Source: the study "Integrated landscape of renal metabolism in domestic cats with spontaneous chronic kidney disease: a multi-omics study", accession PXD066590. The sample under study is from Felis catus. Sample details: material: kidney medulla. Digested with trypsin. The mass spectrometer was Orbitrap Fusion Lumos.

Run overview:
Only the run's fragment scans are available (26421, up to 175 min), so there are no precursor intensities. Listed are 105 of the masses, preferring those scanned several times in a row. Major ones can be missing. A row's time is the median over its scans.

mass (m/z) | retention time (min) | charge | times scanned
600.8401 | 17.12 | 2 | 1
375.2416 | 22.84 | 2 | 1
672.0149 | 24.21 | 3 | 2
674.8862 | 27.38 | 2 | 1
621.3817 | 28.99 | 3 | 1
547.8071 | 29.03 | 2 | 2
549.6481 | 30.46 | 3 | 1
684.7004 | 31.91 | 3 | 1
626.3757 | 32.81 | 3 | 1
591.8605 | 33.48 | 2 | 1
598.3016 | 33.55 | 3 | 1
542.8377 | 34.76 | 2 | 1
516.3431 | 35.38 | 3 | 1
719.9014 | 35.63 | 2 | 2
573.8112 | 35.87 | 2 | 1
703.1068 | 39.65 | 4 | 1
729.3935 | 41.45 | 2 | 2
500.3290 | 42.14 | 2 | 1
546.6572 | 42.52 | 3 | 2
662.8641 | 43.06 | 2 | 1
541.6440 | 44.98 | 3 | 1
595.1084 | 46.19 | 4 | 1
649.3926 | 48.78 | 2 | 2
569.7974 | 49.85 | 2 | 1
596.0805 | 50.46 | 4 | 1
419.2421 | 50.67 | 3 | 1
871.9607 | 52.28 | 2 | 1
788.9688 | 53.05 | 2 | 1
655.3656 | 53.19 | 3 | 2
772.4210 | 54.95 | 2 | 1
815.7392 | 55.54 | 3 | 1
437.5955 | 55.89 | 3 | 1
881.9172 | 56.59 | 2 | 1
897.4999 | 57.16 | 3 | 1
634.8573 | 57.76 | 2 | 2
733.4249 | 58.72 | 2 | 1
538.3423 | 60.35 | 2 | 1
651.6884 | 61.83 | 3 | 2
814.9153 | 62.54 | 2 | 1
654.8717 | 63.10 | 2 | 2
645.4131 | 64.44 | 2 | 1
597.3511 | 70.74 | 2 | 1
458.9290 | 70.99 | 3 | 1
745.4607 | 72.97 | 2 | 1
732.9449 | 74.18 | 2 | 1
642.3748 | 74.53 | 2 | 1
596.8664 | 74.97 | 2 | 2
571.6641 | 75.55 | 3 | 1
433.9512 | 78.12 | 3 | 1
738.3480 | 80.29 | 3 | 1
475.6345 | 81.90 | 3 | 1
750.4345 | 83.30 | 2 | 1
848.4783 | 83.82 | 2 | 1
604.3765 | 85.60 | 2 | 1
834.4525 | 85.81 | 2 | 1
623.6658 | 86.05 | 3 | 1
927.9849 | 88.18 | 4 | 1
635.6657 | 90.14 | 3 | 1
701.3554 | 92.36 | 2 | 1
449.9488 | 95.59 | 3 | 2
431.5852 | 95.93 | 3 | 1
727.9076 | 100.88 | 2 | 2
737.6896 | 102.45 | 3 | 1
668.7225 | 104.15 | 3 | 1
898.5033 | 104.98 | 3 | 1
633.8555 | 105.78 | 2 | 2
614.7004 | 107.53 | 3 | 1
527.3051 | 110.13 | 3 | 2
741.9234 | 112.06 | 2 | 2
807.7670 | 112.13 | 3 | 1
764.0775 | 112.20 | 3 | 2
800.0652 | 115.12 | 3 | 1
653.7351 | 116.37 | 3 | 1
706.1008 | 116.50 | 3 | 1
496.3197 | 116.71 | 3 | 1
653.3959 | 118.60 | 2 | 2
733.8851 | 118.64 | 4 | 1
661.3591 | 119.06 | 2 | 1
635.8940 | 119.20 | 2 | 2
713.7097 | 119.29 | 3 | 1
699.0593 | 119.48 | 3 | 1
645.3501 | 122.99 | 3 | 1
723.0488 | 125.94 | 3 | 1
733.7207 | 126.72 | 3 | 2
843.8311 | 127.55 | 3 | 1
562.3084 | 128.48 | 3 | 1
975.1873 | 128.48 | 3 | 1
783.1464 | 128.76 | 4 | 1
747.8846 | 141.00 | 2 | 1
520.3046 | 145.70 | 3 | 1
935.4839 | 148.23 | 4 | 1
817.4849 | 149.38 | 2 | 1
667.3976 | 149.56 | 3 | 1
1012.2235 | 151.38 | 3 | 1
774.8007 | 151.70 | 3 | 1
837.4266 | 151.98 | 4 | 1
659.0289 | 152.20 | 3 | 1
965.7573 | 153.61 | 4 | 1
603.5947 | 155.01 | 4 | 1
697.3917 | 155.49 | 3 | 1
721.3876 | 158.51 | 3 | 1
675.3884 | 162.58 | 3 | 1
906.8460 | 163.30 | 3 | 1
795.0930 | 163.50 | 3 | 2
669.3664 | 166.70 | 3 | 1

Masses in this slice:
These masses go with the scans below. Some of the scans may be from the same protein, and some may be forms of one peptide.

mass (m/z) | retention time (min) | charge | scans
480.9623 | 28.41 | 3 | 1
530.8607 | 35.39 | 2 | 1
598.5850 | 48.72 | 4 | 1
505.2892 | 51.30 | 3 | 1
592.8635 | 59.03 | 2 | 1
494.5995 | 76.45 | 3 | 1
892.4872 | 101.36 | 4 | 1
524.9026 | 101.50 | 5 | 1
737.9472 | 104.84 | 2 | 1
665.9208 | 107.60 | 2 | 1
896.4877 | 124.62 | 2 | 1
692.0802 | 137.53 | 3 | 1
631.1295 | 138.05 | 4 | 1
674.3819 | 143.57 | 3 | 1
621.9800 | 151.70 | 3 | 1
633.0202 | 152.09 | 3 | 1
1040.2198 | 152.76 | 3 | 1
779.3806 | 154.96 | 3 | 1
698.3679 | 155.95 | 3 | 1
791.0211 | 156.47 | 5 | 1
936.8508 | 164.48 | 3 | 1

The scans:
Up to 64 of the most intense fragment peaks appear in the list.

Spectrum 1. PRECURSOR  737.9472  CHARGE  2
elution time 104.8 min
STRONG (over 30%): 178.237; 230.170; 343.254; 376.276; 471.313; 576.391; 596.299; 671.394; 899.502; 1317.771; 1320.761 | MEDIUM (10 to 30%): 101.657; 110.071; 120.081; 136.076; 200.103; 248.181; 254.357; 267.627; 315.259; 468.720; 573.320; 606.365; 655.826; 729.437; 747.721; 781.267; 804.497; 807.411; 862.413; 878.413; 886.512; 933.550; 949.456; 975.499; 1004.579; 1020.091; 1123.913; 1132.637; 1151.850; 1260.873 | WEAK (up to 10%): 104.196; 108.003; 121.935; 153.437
Proposed peptide: (+229.16)-LQAEIDSIK(+229.16)
How sure: very high
Peak annotations: 376.276 is y1, 576.391 is y3, 804.497 is y5, 933.550 is y6, 1004.579 is y7, 1132.637 is y8, 343.254 is b1, 471.313 is b2, 671.394 is b4, 899.502 is b6, 315.259 is a1, 729.437 is precursor-NH3^2, 230.170 is tag ion

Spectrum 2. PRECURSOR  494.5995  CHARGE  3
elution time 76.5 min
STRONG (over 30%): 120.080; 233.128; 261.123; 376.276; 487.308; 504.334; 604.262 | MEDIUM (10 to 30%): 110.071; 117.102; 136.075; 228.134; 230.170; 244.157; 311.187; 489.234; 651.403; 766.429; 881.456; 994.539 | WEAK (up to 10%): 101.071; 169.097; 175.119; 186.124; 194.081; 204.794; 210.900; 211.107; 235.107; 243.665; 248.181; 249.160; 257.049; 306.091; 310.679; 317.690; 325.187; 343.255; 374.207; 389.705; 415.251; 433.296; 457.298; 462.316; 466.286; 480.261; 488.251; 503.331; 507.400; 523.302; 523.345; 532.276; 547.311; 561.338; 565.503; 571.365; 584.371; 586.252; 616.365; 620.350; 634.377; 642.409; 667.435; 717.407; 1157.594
Proposed peptide: VQPYLDDFQK(+229.16)
How sure: very high
Peak annotations: 376.276 is y1, 504.334 is y2, 651.403 is y3, 766.429 is y4, 881.456 is y5, 994.539 is y6, 1157.594 is y7, 228.134 is b2, 325.187 is b3, 488.251 is b4, 487.308 is y2-NH3, 244.157 is y2-NH3^2, 634.377 is y3-NH3, 317.690 is y3-NH3^2, 211.107 is b2-NH3, 233.128 is int PY-CO, 261.123 is int PY, 374.207 is int PYL, 489.234 is int PYLD, 604.262 is int PYLDD, 101.071 is Imm-Q, 120.080 is Imm-F, 136.075 is Imm-Y, 230.170 is tag ion

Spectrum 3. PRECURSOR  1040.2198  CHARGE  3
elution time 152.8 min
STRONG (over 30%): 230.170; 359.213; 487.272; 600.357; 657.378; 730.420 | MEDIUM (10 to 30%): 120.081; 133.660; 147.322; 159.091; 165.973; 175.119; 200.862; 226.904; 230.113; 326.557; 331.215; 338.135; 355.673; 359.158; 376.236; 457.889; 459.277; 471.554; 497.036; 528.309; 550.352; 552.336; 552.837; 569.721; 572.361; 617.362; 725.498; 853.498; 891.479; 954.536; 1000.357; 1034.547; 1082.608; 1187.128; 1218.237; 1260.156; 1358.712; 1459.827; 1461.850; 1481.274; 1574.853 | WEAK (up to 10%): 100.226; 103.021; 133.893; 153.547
Proposed peptide: (+229.16)-EQIGPVTQEFWDNLEK(+229.16)ETEVLR
How sure: very high
Peak annotations: 175.119 is y1, 617.362 is y5, 552.336 is y7^2, 1459.827 is y10, 730.420 is y10^2, 1574.853 is y11, 1260.156 is y19^2, 359.213 is b1, 487.272 is b2, 600.357 is b3, 657.378 is b4, 853.498 is b6, 1082.608 is b8, 1358.712 is b10, 1187.128 is b16^2, 331.215 is a1, 459.277 is a2, 572.361 is a3, 1034.547 is precursor-NH3^3, 230.113 is int TQ, 359.158 is int TQE, 120.081 is Imm-F, 159.091 is Imm-W, 230.170 is tag ion, 552.837 is y7^2+i

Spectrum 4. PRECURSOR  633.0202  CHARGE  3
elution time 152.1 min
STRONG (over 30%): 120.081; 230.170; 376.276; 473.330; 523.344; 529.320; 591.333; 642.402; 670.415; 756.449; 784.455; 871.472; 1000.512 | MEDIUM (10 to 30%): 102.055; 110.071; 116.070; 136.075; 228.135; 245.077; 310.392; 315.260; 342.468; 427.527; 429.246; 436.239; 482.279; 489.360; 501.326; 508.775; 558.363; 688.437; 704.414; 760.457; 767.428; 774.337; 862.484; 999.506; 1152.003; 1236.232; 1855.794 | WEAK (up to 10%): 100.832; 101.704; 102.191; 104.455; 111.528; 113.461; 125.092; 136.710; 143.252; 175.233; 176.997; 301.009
Proposed peptide: (+229.16)-LDALNDEINFFK(+229.16)
How sure: very high
Peak annotations: 376.276 is y1, 523.344 is y2, 670.415 is y3, 784.455 is y4, 529.320 is b3, 642.402 is b4, 756.449 is b5, 871.472 is b6, 1000.512 is b7, 767.428 is y4-NH3, 315.260 is a1, 501.326 is a3, 228.135 is int LN, 245.077 is int DE, 102.055 is Imm-E, 120.081 is Imm-F, 230.170 is tag ion

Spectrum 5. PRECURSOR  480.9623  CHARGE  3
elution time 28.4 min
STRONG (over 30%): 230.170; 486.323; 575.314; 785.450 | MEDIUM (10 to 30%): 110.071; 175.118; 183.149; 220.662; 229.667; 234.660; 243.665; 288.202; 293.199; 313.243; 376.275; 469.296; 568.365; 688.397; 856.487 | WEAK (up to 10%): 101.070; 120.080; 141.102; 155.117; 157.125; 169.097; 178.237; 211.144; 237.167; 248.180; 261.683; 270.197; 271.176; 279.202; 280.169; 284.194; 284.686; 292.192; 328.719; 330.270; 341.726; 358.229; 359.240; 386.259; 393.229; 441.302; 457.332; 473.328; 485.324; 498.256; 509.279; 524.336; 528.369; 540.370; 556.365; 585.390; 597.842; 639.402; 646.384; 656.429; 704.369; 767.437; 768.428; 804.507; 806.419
Proposed peptide: QK(+229.16)VAPLGTELR
How sure: very high
Peak annotations: 175.118 is y1, 288.202 is y2, 575.314 is y5, 688.397 is y6, 785.450 is y7, 393.229 is y7^2, 856.487 is y8, 486.323 is b2, 243.665 is b2^2, 585.390 is b3, 293.199 is b3^2, 656.429 is b4, 328.719 is b4^2, 271.176 is y2-NH3, 767.437 is y7-H2O, 768.428 is y7-NH3, 469.296 is b2-NH3, 234.660 is b2-H2O^2, 568.365 is b3-NH3, 284.194 is b3-H2O^2, 284.686 is b3-NH3^2, 639.402 is b4-NH3, 101.070 is a1, 141.102 is int AP-CO, 169.097 is int AP, 183.149 is int PL-CO, 211.144 is int PL, 457.332 is int K(+229.16)V, 498.256 is int PLGTE, 528.369 is int K(+229.16)VA, 230.170 is tag ion

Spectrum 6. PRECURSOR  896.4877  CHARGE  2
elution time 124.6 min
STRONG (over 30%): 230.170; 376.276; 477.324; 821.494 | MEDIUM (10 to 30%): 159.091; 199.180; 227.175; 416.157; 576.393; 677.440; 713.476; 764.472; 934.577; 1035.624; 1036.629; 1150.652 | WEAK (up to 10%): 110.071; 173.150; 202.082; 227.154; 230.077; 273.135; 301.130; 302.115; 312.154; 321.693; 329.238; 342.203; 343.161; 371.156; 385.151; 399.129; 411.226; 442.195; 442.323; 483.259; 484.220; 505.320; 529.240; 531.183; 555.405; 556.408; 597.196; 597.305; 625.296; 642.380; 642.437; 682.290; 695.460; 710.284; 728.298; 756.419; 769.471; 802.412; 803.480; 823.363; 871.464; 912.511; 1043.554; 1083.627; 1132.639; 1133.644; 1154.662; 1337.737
Proposed peptide: LLDNWDTLGSTVTK(+229.16)
How sure: very high
Peak annotations: 376.276 is y1, 477.324 is y2, 576.393 is y3, 677.440 is y4, 764.472 is y5, 821.494 is y6, 934.577 is y7, 1035.624 is y8, 1150.652 is y9, 227.175 is b2, 342.203 is b3, 803.480 is y6-H2O, 1132.639 is y9-H2O, 625.296 is b5-NH3, 199.180 is a2, 202.082 is int DN-CO, 230.077 is int DN, 273.135 is int NW-CO, 301.130 is int NW, 302.115 is int WD, 343.161 is int LDN, 416.157 is int DNW, 529.240 is int LDNW, 531.183 is int DNWD, 159.091 is Imm-W, 230.170 is tag ion, 1036.629 is y8+i

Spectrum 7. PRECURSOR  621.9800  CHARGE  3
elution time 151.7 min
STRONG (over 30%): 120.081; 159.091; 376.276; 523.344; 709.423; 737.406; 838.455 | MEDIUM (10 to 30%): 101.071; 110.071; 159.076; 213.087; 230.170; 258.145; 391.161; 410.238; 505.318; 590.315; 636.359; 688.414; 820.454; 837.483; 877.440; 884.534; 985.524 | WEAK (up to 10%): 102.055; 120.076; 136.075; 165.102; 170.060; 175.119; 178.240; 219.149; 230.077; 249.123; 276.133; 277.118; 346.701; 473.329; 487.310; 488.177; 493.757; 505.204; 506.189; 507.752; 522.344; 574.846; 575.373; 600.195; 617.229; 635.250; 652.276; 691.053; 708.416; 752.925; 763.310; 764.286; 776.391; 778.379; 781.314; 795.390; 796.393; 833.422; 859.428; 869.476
Proposed peptide: FQDNFEFVQWFK(+229.16)
How sure: very high
Peak annotations: 376.276 is y1, 523.344 is y2, 709.423 is y3, 837.483 is y4, 276.133 is b2, 391.161 is b3, 505.204 is b4, 652.276 is b5, 781.314 is b6, 346.701 is y3-NH3^2, 820.454 is y4-NH3, 488.177 is b4-NH3, 635.250 is b5-NH3, 763.310 is b6-H2O, 764.286 is b6-NH3, 230.077 is int DN, 249.123 is int FE-CO, 277.118 is int FE, 506.189 is int DNFE, 101.071 is Imm-Q, 102.055 is Imm-E, 120.081 is Imm-F, 159.091 is Imm-W, 230.170 is tag ion

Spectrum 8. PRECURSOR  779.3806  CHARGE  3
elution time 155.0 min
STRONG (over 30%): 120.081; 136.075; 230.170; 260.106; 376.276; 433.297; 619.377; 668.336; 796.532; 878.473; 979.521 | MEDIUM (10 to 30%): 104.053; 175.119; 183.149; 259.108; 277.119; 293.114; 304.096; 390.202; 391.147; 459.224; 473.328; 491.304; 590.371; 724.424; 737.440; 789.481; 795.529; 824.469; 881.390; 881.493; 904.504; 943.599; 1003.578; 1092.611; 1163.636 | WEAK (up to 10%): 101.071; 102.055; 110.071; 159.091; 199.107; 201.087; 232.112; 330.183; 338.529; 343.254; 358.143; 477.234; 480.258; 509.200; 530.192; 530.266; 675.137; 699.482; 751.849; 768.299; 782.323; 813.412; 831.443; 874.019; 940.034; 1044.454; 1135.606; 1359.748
Proposed peptide: VC(+57.02)MVYDLYEALTPISTAYAR
How sure: very high
Peak annotations: 175.119 is y1, 480.258 is y4, 668.336 is y6, 878.473 is y8, 979.521 is y9, 1092.611 is y10, 1163.636 is y11, 260.106 is b2, 391.147 is b3, 768.299 is b6, 881.390 is b7, 1044.454 is b8, 232.112 is a2, 477.234 is int LYEA, 102.055 is Imm-E, 104.053 is Imm-M, 136.075 is Imm-Y

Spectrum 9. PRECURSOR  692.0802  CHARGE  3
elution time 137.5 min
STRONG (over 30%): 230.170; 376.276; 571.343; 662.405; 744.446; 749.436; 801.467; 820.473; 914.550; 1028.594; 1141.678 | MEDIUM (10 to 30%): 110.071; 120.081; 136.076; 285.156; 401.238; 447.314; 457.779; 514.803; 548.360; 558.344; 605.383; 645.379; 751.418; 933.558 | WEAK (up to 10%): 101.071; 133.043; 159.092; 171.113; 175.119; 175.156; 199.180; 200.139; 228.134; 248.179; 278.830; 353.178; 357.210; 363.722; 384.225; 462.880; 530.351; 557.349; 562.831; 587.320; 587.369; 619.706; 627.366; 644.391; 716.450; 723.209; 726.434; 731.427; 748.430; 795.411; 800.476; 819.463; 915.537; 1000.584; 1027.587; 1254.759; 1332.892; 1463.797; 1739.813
Proposed peptide: (+229.16)-NLTSVGLNLIASGGTAK(+229.16)
How sure: very high
Peak annotations: 376.276 is y1, 447.314 is y2, 548.360 is y3, 605.383 is y4, 662.405 is y5, 749.436 is y6, 820.473 is y7, 933.558 is y8, 558.344 is b3, 645.379 is b4, 744.446 is b5, 801.467 is b6, 914.550 is b7, 1028.594 is b8, 1141.678 is b9, 1254.759 is b10, 587.369 is y4-H2O, 644.391 is y5-H2O, 731.427 is y6-H2O, 627.366 is b4-H2O, 726.434 is b5-H2O, 530.351 is a3, 716.450 is a5, 171.113 is int GL, 200.139 is int LN-CO, 228.134 is int LN, 285.156 is int GLN, 384.225 is int VGLN, 401.238 is int LTSV, 230.170 is tag ion

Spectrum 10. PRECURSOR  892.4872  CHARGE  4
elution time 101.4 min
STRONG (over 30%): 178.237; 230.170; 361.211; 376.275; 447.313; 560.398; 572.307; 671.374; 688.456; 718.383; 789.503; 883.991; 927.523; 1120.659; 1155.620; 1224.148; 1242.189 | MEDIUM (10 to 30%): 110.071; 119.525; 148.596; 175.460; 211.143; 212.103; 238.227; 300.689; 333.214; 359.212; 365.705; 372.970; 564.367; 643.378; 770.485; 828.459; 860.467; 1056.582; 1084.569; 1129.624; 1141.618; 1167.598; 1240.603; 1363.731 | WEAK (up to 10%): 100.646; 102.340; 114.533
Proposed peptide: (+229.16)-MPNVPSTQPAIMK(+229.16)PTEEHPAYTQIAK(+229.16)
How sure: high
Peak annotations: 376.275 is y1, 447.313 is y2, 560.398 is y3, 688.456 is y4, 789.503 is y5, 1120.659 is y8, 1242.189 is y18^2, 828.459 is y18^3, 361.211 is b1, 572.307 is b3, 671.374 is b4, 1084.569 is b8, 927.523 is b13^2, 1155.620 is b17^2, 1224.148 is b18^2, 333.214 is a1, 643.378 is a4, 212.103 is int PN, 770.485 is int PAIMK(+229.16), 110.071 is Imm-H, 230.170 is tag ion

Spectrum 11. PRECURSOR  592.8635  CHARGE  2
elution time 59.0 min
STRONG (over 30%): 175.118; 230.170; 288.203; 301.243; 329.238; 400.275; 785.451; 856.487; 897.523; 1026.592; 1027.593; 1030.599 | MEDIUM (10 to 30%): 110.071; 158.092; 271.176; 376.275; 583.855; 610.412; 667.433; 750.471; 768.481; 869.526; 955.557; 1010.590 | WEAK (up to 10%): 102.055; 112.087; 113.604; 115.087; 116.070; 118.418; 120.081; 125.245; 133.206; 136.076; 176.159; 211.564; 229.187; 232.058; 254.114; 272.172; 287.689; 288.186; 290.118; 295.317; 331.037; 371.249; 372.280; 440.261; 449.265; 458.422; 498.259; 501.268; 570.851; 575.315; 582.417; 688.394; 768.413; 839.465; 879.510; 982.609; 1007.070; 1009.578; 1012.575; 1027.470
Compared with scan 5, the neutral mass is about 256.15 Da lighter. Recurring here: that scan's y1, y2, y5, y6, y7 and y8. Shifted by that mass: scan 5's b3 to 329.238 (b1 here), b4 to 400.275 (b2 here).
Proposed peptide: (+229.16)-VAPLGTELR
How sure: very high
Peak annotations: 175.118 is y1, 288.203 is y2, 575.315 is y5, 688.394 is y6, 785.451 is y7, 856.487 is y8, 329.238 is b1, 400.275 is b2, 610.412 is b4, 667.433 is b5, 768.481 is b6, 897.523 is b7, 158.092 is y1-NH3, 271.176 is y2-NH3, 501.268 is y4-NH3, 839.465 is y8-NH3, 750.471 is b6-H2O, 879.510 is b7-H2O, 301.243 is a1, 372.280 is a2, 582.417 is a4, 869.526 is a7, 583.855 is precursor-H2O^2, 498.259 is int PLGTE, 102.055 is Imm-E, 112.087 is Imm-R-NH3, 230.170 is tag ion

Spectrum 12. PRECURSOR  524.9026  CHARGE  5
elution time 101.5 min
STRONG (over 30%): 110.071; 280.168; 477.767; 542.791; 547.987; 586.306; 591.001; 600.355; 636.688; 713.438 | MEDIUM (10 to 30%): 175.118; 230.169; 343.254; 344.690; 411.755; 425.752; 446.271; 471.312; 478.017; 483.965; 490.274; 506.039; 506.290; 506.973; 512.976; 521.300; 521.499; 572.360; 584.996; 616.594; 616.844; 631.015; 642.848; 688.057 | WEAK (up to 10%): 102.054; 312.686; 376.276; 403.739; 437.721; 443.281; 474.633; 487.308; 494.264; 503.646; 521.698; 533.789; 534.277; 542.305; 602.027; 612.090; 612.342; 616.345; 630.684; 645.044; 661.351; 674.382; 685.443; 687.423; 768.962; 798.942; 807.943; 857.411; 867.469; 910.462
Proposed peptide: (+229.16)-LQELHEK(+229.16)LSPLGEELRDR
How sure: very high
Peak annotations: 175.118 is y1, 280.168 is y4^2, 344.690 is y5^2, 437.721 is y7^2, 494.264 is y8^2, 542.791 is y9^2, 586.306 is y10^2, 642.848 is y11^2, 547.987 is y12^3, 591.001 is y13^3, 636.688 is y14^3, 674.382 is y15^3, 343.254 is b1, 471.312 is b2, 600.355 is b3, 713.438 is b4, 425.752 is b5^2, 490.274 is b6^2, 446.271 is b7^3, 483.965 is b8^3, 768.962 is b9^2, 512.976 is b9^3, 602.027 is b12^3, 645.044 is b13^3, 688.057 is b14^3, 542.305 is y4-NH3, 857.411 is y7-NH3, 533.789 is y9-H2O^2, 534.277 is y9-NH3^2, 572.360 is a3, 685.443 is a4, 521.300 is precursor-H2O^5, 521.499 is precursor-NH3^5, 487.308 is int EK(+229.16), 687.423 is int EK(+229.16)LS, 102.054 is Imm-E, 110.071 is Imm-H, 230.169 is tag ion, 521.698 is precursor-NH3^5+i

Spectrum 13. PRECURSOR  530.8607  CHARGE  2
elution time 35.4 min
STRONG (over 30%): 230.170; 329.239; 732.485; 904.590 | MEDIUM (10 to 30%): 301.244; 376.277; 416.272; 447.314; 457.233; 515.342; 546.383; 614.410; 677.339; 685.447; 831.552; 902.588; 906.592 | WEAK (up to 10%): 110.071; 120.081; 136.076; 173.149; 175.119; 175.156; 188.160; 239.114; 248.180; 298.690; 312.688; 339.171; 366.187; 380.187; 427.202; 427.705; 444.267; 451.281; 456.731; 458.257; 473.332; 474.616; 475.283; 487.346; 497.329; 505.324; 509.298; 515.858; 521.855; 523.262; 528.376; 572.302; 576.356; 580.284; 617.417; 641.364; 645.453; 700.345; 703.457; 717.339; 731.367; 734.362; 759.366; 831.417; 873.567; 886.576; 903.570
Proposed peptide: unidentified

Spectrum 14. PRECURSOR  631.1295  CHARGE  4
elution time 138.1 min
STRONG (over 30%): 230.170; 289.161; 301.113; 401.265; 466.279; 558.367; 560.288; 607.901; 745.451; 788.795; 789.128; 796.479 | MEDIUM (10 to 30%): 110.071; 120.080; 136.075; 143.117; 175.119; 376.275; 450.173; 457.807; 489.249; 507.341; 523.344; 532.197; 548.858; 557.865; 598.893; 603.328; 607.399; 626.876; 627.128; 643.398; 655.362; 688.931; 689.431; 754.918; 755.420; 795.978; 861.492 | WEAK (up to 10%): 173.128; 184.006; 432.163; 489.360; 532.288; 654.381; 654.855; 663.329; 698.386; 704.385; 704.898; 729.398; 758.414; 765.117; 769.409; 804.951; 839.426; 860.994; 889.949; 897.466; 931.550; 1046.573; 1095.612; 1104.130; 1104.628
Proposed peptide: (+229.16)-VK(+229.16)DLVTVYVDAVK(+229.16)DGGR
How sure: very high
Peak annotations: 175.119 is y1, 289.161 is y3, 931.550 is y7, 466.279 is y7^2, 1046.573 is y8, 654.855 is y10^2, 704.385 is y11^2, 754.918 is y12^2, 860.994 is y14^2, 401.265 is b3^2, 457.807 is b4^2, 507.341 is b5^2, 557.865 is b6^2, 607.399 is b7^2, 688.931 is b8^2, 795.978 is b10^2, 548.858 is b6-H2O^2, 626.876 is precursor-NH3^4, 643.398 is int DAVK(+229.16), 136.075 is Imm-Y, 230.170 is tag ion, 558.367 is b6^2+i, 607.901 is b7^2+i, 627.128 is precursor-NH3^4+i, 755.420 is y12^2+i, 796.479 is b10^2+i

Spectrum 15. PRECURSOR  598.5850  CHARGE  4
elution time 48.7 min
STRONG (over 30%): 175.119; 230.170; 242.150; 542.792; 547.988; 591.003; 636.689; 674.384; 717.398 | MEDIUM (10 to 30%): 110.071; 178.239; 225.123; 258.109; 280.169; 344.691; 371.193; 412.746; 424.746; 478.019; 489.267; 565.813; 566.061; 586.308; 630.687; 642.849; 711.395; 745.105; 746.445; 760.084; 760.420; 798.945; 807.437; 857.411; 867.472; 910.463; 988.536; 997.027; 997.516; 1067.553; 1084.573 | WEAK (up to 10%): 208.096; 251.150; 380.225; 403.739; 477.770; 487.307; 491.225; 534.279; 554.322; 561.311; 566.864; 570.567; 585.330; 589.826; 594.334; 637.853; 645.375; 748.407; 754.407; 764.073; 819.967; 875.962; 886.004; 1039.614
Against scan 12, this peptide measures about 229.17 Da lighter. Recurring here: that scan's y5^2, y9^2, y10^2, y11^2, y12^3, y13^3, y14^3 and y15^3. Shifted by that mass: scan 12's b2 to 242.150, b3 to 371.193.
Proposed peptide: LQELHEK(+229.16)LSPLGEELRDR
How sure: very high
Peak annotations: 175.119 is y1, 280.169 is y4^2, 344.691 is y5^2, 1084.573 is y9, 542.792 is y9^2, 586.308 is y10^2, 642.849 is y11^2, 547.988 is y12^3, 886.004 is y13^2, 591.003 is y13^3, 636.689 is y14^3, 674.384 is y15^3, 717.398 is y16^3, 760.084 is y17^3, 242.150 is b2, 371.193 is b3, 554.322 is b7^2, 857.411 is y7-NH3, 1067.553 is y9-NH3, 534.279 is y9-NH3^2, 225.123 is b2-NH3, 645.375 is b9-H2O^2, 594.334 is precursor-NH3^4, 251.150 is int LH, 258.109 is int QE, 487.307 is int EK(+229.16), 110.071 is Imm-H, 230.170 is tag ion, 760.420 is y17^3+i

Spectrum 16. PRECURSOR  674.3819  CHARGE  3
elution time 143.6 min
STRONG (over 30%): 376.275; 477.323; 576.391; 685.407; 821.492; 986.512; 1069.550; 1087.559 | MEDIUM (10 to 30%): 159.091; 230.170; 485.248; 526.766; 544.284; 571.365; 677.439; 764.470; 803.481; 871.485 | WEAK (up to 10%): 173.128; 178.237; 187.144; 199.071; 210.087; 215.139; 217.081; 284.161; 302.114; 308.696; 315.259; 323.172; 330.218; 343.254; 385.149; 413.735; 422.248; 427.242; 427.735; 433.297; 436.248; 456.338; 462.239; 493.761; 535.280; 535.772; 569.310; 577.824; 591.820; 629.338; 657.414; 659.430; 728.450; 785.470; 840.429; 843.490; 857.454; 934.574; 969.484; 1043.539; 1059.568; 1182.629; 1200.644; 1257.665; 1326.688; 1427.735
Relative to scan 6, this peptide measures about 229.16 Da heavier. Shared peaks include that scan's y1, y2, y3, y4, y5, y6 and y7. Moved by the same mass: that scan's b2 to 456.338, b3 to 571.365.
Proposed peptide: (+229.16)-LLDNWDTLGSTVTK(+229.16)
How sure: very high
Peak annotations: 376.275 is y1, 477.323 is y2, 576.391 is y3, 677.439 is y4, 764.470 is y5, 821.492 is y6, 934.574 is y7, 343.254 is b1, 456.338 is b2, 571.365 is b3, 685.407 is b4, 871.485 is b5, 986.512 is b6, 1087.559 is b7, 1200.644 is b8, 1257.665 is b9, 659.430 is y4-H2O, 330.218 is y4-H2O^2, 803.481 is y6-H2O, 969.484 is b6-NH3, 1069.550 is b7-H2O, 1182.629 is b8-H2O, 1326.688 is b10-H2O, 1427.735 is b11-H2O, 315.259 is a1, 657.414 is a4, 843.490 is a5, 1059.568 is a7, 187.144 is int TL-CO, 199.071 is int DT-H2O, 215.139 is int TL, 217.081 is int DT, 302.114 is int WD, 159.091 is Imm-W, 230.170 is tag ion

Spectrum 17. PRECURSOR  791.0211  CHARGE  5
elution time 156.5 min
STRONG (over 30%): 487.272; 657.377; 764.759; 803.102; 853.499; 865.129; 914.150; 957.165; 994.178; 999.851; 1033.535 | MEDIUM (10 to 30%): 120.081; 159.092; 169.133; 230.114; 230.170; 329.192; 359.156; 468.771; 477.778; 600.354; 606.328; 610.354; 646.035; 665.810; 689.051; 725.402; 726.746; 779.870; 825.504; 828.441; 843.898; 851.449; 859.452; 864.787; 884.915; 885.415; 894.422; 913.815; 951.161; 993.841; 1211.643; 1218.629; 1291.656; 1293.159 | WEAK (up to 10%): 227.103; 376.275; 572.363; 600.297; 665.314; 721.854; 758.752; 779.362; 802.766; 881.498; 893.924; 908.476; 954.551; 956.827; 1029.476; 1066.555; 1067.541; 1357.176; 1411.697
Against scan 3, this peptide measures about 832.43 Da heavier. Shared peaks include scan 3's b2, b3, b4 and b6.
Proposed peptide: (+229.16)-EQIGPVTQEFWDNLEK(+229.16)ETEVLRQEMSK(+229.16)
How sure: very high
Peak annotations: 376.275 is y1, 851.449 is y5, 610.354 is y8^2, 725.402 is y10^2, 646.035 is y12^3, 689.051 is y13^3, 726.746 is y14^3, 764.759 is y15^3, 803.102 is y16^3, 865.129 is y17^3, 914.150 is y18^3, 957.165 is y19^3, 999.851 is y20^3, 1033.535 is y21^3, 1066.555 is y22^3, 487.272 is b2, 600.354 is b3, 657.377 is b4, 853.499 is b6, 954.551 is b7, 1211.643 is b9, 1293.159 is b18-H2O^2, 572.363 is a3, 825.504 is a6, 230.114 is int TQ, 359.156 is int TQE, 120.081 is Imm-F, 159.092 is Imm-W, 230.170 is tag ion

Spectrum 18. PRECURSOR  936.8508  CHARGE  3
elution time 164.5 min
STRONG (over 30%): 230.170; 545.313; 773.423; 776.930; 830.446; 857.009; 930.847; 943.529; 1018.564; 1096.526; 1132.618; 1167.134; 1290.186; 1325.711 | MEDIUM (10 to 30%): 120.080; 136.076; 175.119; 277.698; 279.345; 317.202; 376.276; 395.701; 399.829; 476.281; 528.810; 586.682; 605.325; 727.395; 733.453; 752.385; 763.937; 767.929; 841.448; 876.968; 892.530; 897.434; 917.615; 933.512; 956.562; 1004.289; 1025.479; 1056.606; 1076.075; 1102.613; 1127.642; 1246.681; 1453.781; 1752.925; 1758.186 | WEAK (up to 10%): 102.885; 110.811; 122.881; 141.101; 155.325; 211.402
Proposed peptide: (+229.16)-SLDLDGIIAEVK(+229.16)AQYEEITSR
How sure: very high
Peak annotations: 175.119 is y1, 476.281 is y4, 605.325 is y5, 897.434 is y7, 1025.479 is y8, 1096.526 is y9, 1453.781 is y10, 727.395 is y10^2, 776.930 is y11^2, 841.448 is y12^2, 1752.925 is y13, 876.968 is y13^2, 933.512 is y14^2, 1018.564 is y16^2, 1076.075 is y17^2, 1132.618 is y18^2, 1246.681 is y20^2, 317.202 is b1, 545.313 is b3, 773.423 is b5, 830.446 is b6, 943.529 is b7, 1056.606 is b8, 1127.642 is b9, 857.009 is b12^2, 892.530 is b13^2, 956.562 is b14^2, 1102.613 is b16^2, 1167.134 is b17^2, 767.929 is y11-H2O^2, 930.847 is precursor-H2O^3, 136.076 is Imm-Y, 230.170 is tag ion

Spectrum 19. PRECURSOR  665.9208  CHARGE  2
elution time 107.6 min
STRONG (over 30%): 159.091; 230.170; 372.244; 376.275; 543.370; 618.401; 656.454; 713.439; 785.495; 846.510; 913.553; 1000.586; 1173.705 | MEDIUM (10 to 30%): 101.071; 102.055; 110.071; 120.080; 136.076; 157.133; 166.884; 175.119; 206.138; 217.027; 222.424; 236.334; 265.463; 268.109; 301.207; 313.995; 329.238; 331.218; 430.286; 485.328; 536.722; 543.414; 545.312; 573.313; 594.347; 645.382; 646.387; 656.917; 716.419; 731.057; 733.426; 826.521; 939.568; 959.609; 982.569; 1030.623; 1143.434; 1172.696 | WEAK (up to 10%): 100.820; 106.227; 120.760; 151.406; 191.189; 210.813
Proposed peptide: (+229.16)-AAILDLEK(+229.16)
How sure: very high
Peak annotations: 376.275 is y1, 618.401 is y3, 733.426 is y4, 846.510 is y5, 1030.623 is y7, 301.207 is b1, 372.244 is b2, 485.328 is b3, 713.439 is b5, 826.521 is b6, 656.917 is precursor-H2O^2, 102.055 is Imm-E, 230.170 is tag ion

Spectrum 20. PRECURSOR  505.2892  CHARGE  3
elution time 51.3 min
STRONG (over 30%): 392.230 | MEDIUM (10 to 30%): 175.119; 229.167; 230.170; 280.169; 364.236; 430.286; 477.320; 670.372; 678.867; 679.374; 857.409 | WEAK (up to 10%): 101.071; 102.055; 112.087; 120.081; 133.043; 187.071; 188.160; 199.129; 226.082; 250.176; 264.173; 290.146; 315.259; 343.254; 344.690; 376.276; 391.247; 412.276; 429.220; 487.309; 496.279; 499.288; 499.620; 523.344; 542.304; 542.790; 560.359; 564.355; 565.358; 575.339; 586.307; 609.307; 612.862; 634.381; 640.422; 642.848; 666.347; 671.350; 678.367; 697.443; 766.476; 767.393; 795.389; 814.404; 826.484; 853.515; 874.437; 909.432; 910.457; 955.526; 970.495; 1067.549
Relative to scan 15, the neutral mass is about 877.47 Da lighter. The peaks in common include scan 15's y1, y4^2, y5^2, y9^2 and y10^2.
Proposed peptide: (+229.16)-LSPLGEELRDR
How sure: very high
Peak annotations: 175.119 is y1, 290.146 is y2, 280.169 is y4^2, 344.690 is y5^2, 874.437 is y7, 542.790 is y9^2, 586.307 is y10^2, 343.254 is b1, 430.286 is b2, 640.422 is b4, 697.443 is b5, 826.484 is b6, 955.526 is b7, 612.862 is b9^2, 670.372 is b10^2, 429.220 is y3-NH3, 542.304 is y4-NH3, 671.350 is y5-NH3, 857.409 is y7-NH3, 970.495 is y8-NH3, 1067.549 is y9-NH3, 412.276 is b2-H2O, 315.259 is a1, 499.288 is precursor-H2O^3, 102.055 is Imm-E, 112.087 is Imm-R-NH3, 230.170 is tag ion, 499.620 is precursor-H2O^3+i

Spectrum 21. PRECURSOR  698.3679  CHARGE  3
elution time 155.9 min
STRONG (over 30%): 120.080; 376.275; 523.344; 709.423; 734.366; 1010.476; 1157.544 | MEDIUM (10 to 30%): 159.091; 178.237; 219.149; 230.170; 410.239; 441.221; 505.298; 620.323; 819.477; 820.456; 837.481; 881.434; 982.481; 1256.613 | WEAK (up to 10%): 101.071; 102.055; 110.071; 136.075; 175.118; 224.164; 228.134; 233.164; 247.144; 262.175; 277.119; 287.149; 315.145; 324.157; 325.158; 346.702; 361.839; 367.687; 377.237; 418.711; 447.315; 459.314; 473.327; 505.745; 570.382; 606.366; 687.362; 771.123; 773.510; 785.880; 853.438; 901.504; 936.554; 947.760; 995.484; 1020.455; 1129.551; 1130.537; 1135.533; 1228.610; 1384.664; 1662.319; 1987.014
Against scan 7, this peptide measures about 229.16 Da heavier. The peaks in common include that scan's y1, y2, y3 and y4. Moved by the same mass: that scan's b2 to 505.298, b3 to 620.323, b4 to 734.366, b5 to 881.434, b6 to 1010.476.
Proposed peptide: (+229.16)-FQDNFEFVQWFK(+229.16)
How sure: very high
Peak annotations: 376.275 is y1, 523.344 is y2, 262.175 is y2^2, 709.423 is y3, 837.481 is y4, 936.554 is y5, 377.237 is b1, 505.298 is b2, 620.323 is b3, 734.366 is b4, 881.434 is b5, 1010.476 is b6, 1157.544 is b7, 1256.613 is b8, 1384.664 is b9, 346.702 is y3-NH3^2, 820.456 is y4-NH3, 853.438 is a5, 982.481 is a6, 1129.551 is a7, 1228.610 is a8, 219.149 is int FV-CO, 228.134 is int VQ, 247.144 is int FV, 277.119 is int FE, 287.149 is int QW-CO, 315.145 is int QW, 101.071 is Imm-Q, 102.055 is Imm-E, 120.080 is Imm-F, 159.091 is Imm-W, 230.170 is tag ion

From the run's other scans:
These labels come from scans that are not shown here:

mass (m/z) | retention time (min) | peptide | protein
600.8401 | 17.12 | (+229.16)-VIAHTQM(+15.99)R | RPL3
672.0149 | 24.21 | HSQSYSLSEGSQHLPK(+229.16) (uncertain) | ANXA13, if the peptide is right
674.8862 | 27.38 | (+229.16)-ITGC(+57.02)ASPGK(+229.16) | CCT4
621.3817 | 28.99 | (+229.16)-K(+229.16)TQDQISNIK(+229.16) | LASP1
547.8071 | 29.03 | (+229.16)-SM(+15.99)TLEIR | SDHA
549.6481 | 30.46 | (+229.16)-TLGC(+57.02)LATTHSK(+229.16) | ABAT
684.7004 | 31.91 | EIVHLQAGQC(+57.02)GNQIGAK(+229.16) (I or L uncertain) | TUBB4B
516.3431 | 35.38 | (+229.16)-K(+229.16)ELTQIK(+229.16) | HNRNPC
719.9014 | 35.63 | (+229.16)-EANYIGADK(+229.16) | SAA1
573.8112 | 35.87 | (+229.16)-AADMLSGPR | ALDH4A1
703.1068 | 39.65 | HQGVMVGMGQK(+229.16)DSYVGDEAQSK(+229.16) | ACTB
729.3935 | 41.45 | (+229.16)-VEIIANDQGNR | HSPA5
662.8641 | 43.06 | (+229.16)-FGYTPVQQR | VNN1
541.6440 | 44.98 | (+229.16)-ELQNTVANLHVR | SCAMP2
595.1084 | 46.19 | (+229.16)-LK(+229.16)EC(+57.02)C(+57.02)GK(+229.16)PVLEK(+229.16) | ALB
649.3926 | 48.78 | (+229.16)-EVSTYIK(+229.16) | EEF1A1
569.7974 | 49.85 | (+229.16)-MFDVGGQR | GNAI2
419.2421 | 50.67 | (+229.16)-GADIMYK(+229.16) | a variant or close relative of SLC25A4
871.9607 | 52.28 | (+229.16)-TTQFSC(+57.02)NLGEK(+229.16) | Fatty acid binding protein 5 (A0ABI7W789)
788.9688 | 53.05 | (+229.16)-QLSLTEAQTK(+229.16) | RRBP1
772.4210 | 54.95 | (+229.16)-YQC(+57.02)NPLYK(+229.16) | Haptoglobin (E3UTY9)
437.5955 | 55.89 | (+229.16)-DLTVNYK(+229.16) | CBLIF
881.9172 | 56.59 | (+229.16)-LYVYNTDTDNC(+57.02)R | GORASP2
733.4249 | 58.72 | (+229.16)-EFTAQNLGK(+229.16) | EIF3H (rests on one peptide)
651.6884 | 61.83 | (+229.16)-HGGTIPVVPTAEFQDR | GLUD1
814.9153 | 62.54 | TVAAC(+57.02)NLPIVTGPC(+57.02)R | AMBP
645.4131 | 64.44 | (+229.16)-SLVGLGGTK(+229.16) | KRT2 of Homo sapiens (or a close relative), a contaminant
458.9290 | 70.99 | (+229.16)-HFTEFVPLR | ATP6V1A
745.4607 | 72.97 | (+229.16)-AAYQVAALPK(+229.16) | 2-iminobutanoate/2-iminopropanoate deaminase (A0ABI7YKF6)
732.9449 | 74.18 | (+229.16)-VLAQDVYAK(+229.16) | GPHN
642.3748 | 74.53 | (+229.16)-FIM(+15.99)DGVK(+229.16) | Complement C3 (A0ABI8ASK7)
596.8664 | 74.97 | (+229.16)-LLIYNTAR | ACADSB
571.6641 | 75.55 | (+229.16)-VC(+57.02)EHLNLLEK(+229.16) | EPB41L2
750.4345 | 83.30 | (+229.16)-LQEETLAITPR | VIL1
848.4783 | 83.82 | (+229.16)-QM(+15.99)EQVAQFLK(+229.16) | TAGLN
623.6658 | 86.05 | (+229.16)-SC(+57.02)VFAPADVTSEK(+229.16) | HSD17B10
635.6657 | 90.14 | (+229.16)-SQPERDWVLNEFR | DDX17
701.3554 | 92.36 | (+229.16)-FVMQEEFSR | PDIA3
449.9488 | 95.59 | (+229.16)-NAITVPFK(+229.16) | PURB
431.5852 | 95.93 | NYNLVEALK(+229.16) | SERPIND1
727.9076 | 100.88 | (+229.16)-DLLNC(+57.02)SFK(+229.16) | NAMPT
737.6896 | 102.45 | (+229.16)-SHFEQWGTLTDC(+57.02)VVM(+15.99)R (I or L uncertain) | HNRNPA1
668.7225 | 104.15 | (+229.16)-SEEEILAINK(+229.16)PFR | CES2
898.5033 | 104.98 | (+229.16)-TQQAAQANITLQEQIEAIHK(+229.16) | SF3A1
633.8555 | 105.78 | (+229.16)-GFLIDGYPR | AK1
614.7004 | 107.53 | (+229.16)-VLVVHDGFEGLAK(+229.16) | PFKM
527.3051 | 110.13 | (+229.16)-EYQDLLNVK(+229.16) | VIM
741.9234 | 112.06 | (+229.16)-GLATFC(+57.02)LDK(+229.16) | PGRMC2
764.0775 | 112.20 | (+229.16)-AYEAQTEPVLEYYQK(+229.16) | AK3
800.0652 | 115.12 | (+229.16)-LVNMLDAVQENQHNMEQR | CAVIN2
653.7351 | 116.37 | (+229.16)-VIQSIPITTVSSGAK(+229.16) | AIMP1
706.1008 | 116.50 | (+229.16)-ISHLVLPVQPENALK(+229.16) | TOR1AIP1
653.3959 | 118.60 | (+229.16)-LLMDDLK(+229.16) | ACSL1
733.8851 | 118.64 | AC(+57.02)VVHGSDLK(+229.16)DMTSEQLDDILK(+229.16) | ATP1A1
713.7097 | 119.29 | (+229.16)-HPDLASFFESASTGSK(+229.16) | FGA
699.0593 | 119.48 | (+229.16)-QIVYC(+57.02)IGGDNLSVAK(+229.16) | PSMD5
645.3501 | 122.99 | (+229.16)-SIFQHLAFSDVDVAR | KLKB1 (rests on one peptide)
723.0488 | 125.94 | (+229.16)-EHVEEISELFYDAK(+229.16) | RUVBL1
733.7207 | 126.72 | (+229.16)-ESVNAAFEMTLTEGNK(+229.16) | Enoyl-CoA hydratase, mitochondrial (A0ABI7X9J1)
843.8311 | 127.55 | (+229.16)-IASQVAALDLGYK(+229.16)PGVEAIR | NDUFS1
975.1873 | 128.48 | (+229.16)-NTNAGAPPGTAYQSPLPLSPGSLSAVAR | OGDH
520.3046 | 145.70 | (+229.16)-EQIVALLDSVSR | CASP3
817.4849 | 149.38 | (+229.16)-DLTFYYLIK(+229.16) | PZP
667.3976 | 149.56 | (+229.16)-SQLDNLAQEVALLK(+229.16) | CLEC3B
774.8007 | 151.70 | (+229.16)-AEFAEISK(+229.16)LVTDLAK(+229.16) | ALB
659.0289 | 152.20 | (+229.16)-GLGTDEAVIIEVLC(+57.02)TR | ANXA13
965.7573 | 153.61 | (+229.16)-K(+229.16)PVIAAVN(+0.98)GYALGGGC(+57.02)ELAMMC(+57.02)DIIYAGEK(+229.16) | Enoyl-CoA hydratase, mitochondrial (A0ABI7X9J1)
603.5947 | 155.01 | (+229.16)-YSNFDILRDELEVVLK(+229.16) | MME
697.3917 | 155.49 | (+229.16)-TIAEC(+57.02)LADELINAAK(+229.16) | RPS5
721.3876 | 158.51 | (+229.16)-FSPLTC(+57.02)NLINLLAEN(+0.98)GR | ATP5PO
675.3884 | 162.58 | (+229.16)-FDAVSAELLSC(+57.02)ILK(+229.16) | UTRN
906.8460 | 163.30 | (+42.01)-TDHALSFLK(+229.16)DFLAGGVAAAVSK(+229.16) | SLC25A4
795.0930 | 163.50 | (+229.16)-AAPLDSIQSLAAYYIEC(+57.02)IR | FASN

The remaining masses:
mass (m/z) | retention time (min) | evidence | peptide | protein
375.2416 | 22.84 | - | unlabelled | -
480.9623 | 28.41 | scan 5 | QK(+229.16)VAPLGTELR | APOA1
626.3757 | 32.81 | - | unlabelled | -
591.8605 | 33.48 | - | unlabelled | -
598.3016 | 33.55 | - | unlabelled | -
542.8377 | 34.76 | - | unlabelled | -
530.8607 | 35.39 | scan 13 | unlabelled | -
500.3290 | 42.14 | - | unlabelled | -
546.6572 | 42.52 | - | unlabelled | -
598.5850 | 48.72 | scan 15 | LQELHEK(+229.16)LSPLGEELRDR | APOA1
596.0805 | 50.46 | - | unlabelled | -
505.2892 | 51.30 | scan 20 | (+229.16)-LSPLGEELRDR | APOA1
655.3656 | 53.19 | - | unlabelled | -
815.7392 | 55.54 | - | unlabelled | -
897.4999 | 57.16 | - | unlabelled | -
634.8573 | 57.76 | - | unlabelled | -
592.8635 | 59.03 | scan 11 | (+229.16)-VAPLGTELR | APOA1
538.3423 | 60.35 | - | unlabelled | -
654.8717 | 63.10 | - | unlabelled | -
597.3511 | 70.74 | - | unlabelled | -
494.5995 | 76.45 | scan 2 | VQPYLDDFQK(+229.16) | APOA1
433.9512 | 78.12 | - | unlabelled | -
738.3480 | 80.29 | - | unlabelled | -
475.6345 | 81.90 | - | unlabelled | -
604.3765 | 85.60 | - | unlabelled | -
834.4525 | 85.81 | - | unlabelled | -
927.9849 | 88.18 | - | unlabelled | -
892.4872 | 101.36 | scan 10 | (+229.16)-MPNVPSTQPAIMK(+229.16)PTEEHPAYTQIAK(+229.16) | SCAMP1
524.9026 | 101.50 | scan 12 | (+229.16)-LQELHEK(+229.16)LSPLGEELRDR | APOA1
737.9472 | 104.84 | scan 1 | (+229.16)-LQAEIDSIK(+229.16) | KRT7 (or a close relative)
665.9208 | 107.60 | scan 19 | (+229.16)-AAILDLEK(+229.16) | EEA1
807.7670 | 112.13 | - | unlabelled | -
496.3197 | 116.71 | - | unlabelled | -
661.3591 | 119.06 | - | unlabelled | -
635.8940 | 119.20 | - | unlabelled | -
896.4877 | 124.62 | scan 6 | LLDNWDTLGSTVTK(+229.16) | APOA1
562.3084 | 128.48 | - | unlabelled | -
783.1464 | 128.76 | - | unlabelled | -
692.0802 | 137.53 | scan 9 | (+229.16)-NLTSVGLNLIASGGTAK(+229.16) | ATIC
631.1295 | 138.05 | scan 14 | (+229.16)-VK(+229.16)DLVTVYVDAVK(+229.16)DGGR | APOA1
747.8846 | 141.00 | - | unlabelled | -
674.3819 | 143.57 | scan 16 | (+229.16)-LLDNWDTLGSTVTK(+229.16) | APOA1
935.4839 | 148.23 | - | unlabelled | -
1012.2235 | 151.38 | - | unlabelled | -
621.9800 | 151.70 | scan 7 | FQDNFEFVQWFK(+229.16) | MAPRE1
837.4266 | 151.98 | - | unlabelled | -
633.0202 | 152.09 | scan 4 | (+229.16)-LDALNDEINFFK(+229.16) | KRT7 (or a close relative)
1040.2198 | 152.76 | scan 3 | (+229.16)-EQIGPVTQEFWDNLEK(+229.16)ETEVLR | APOA1
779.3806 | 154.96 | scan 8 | VC(+57.02)MVYDLYEALTPISTAYAR | ATIC
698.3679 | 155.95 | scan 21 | (+229.16)-FQDNFEFVQWFK(+229.16) | MAPRE1
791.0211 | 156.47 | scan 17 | (+229.16)-EQIGPVTQEFWDNLEK(+229.16)ETEVLRQEMSK(+229.16) | APOA1
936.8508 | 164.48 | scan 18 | (+229.16)-SLDLDGIIAEVK(+229.16)AQYEEITSR | KRT7 (or a close relative)
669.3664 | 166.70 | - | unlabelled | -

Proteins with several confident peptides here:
- Scans 1, 4 and 18: 3 peptides of Keratin, type II cytoskeletal 7 (KRT7, A0ABI8AL73). These scans cover residues 217-228, 256-276 and 320-328 of its 470 residues.
- Scans 2, 3, 5, 6, 11, 12, 14, 15, 16, 17 and 20: 9 peptides of Apolipoprotein A-I (APOA1, A0ABI7YH13). These scans cover residues 84-100, 119-132, 135-161, 170-179, 190-200 and 207-224 of its 316 residues.
- Scans 8 and 9: 2 peptides of Bifunctional purine biosynthesis protein ATIC (ATIC, A0ABI7ZRX7). These scans cover residues 23-39 and 286-305 of its 592 residues.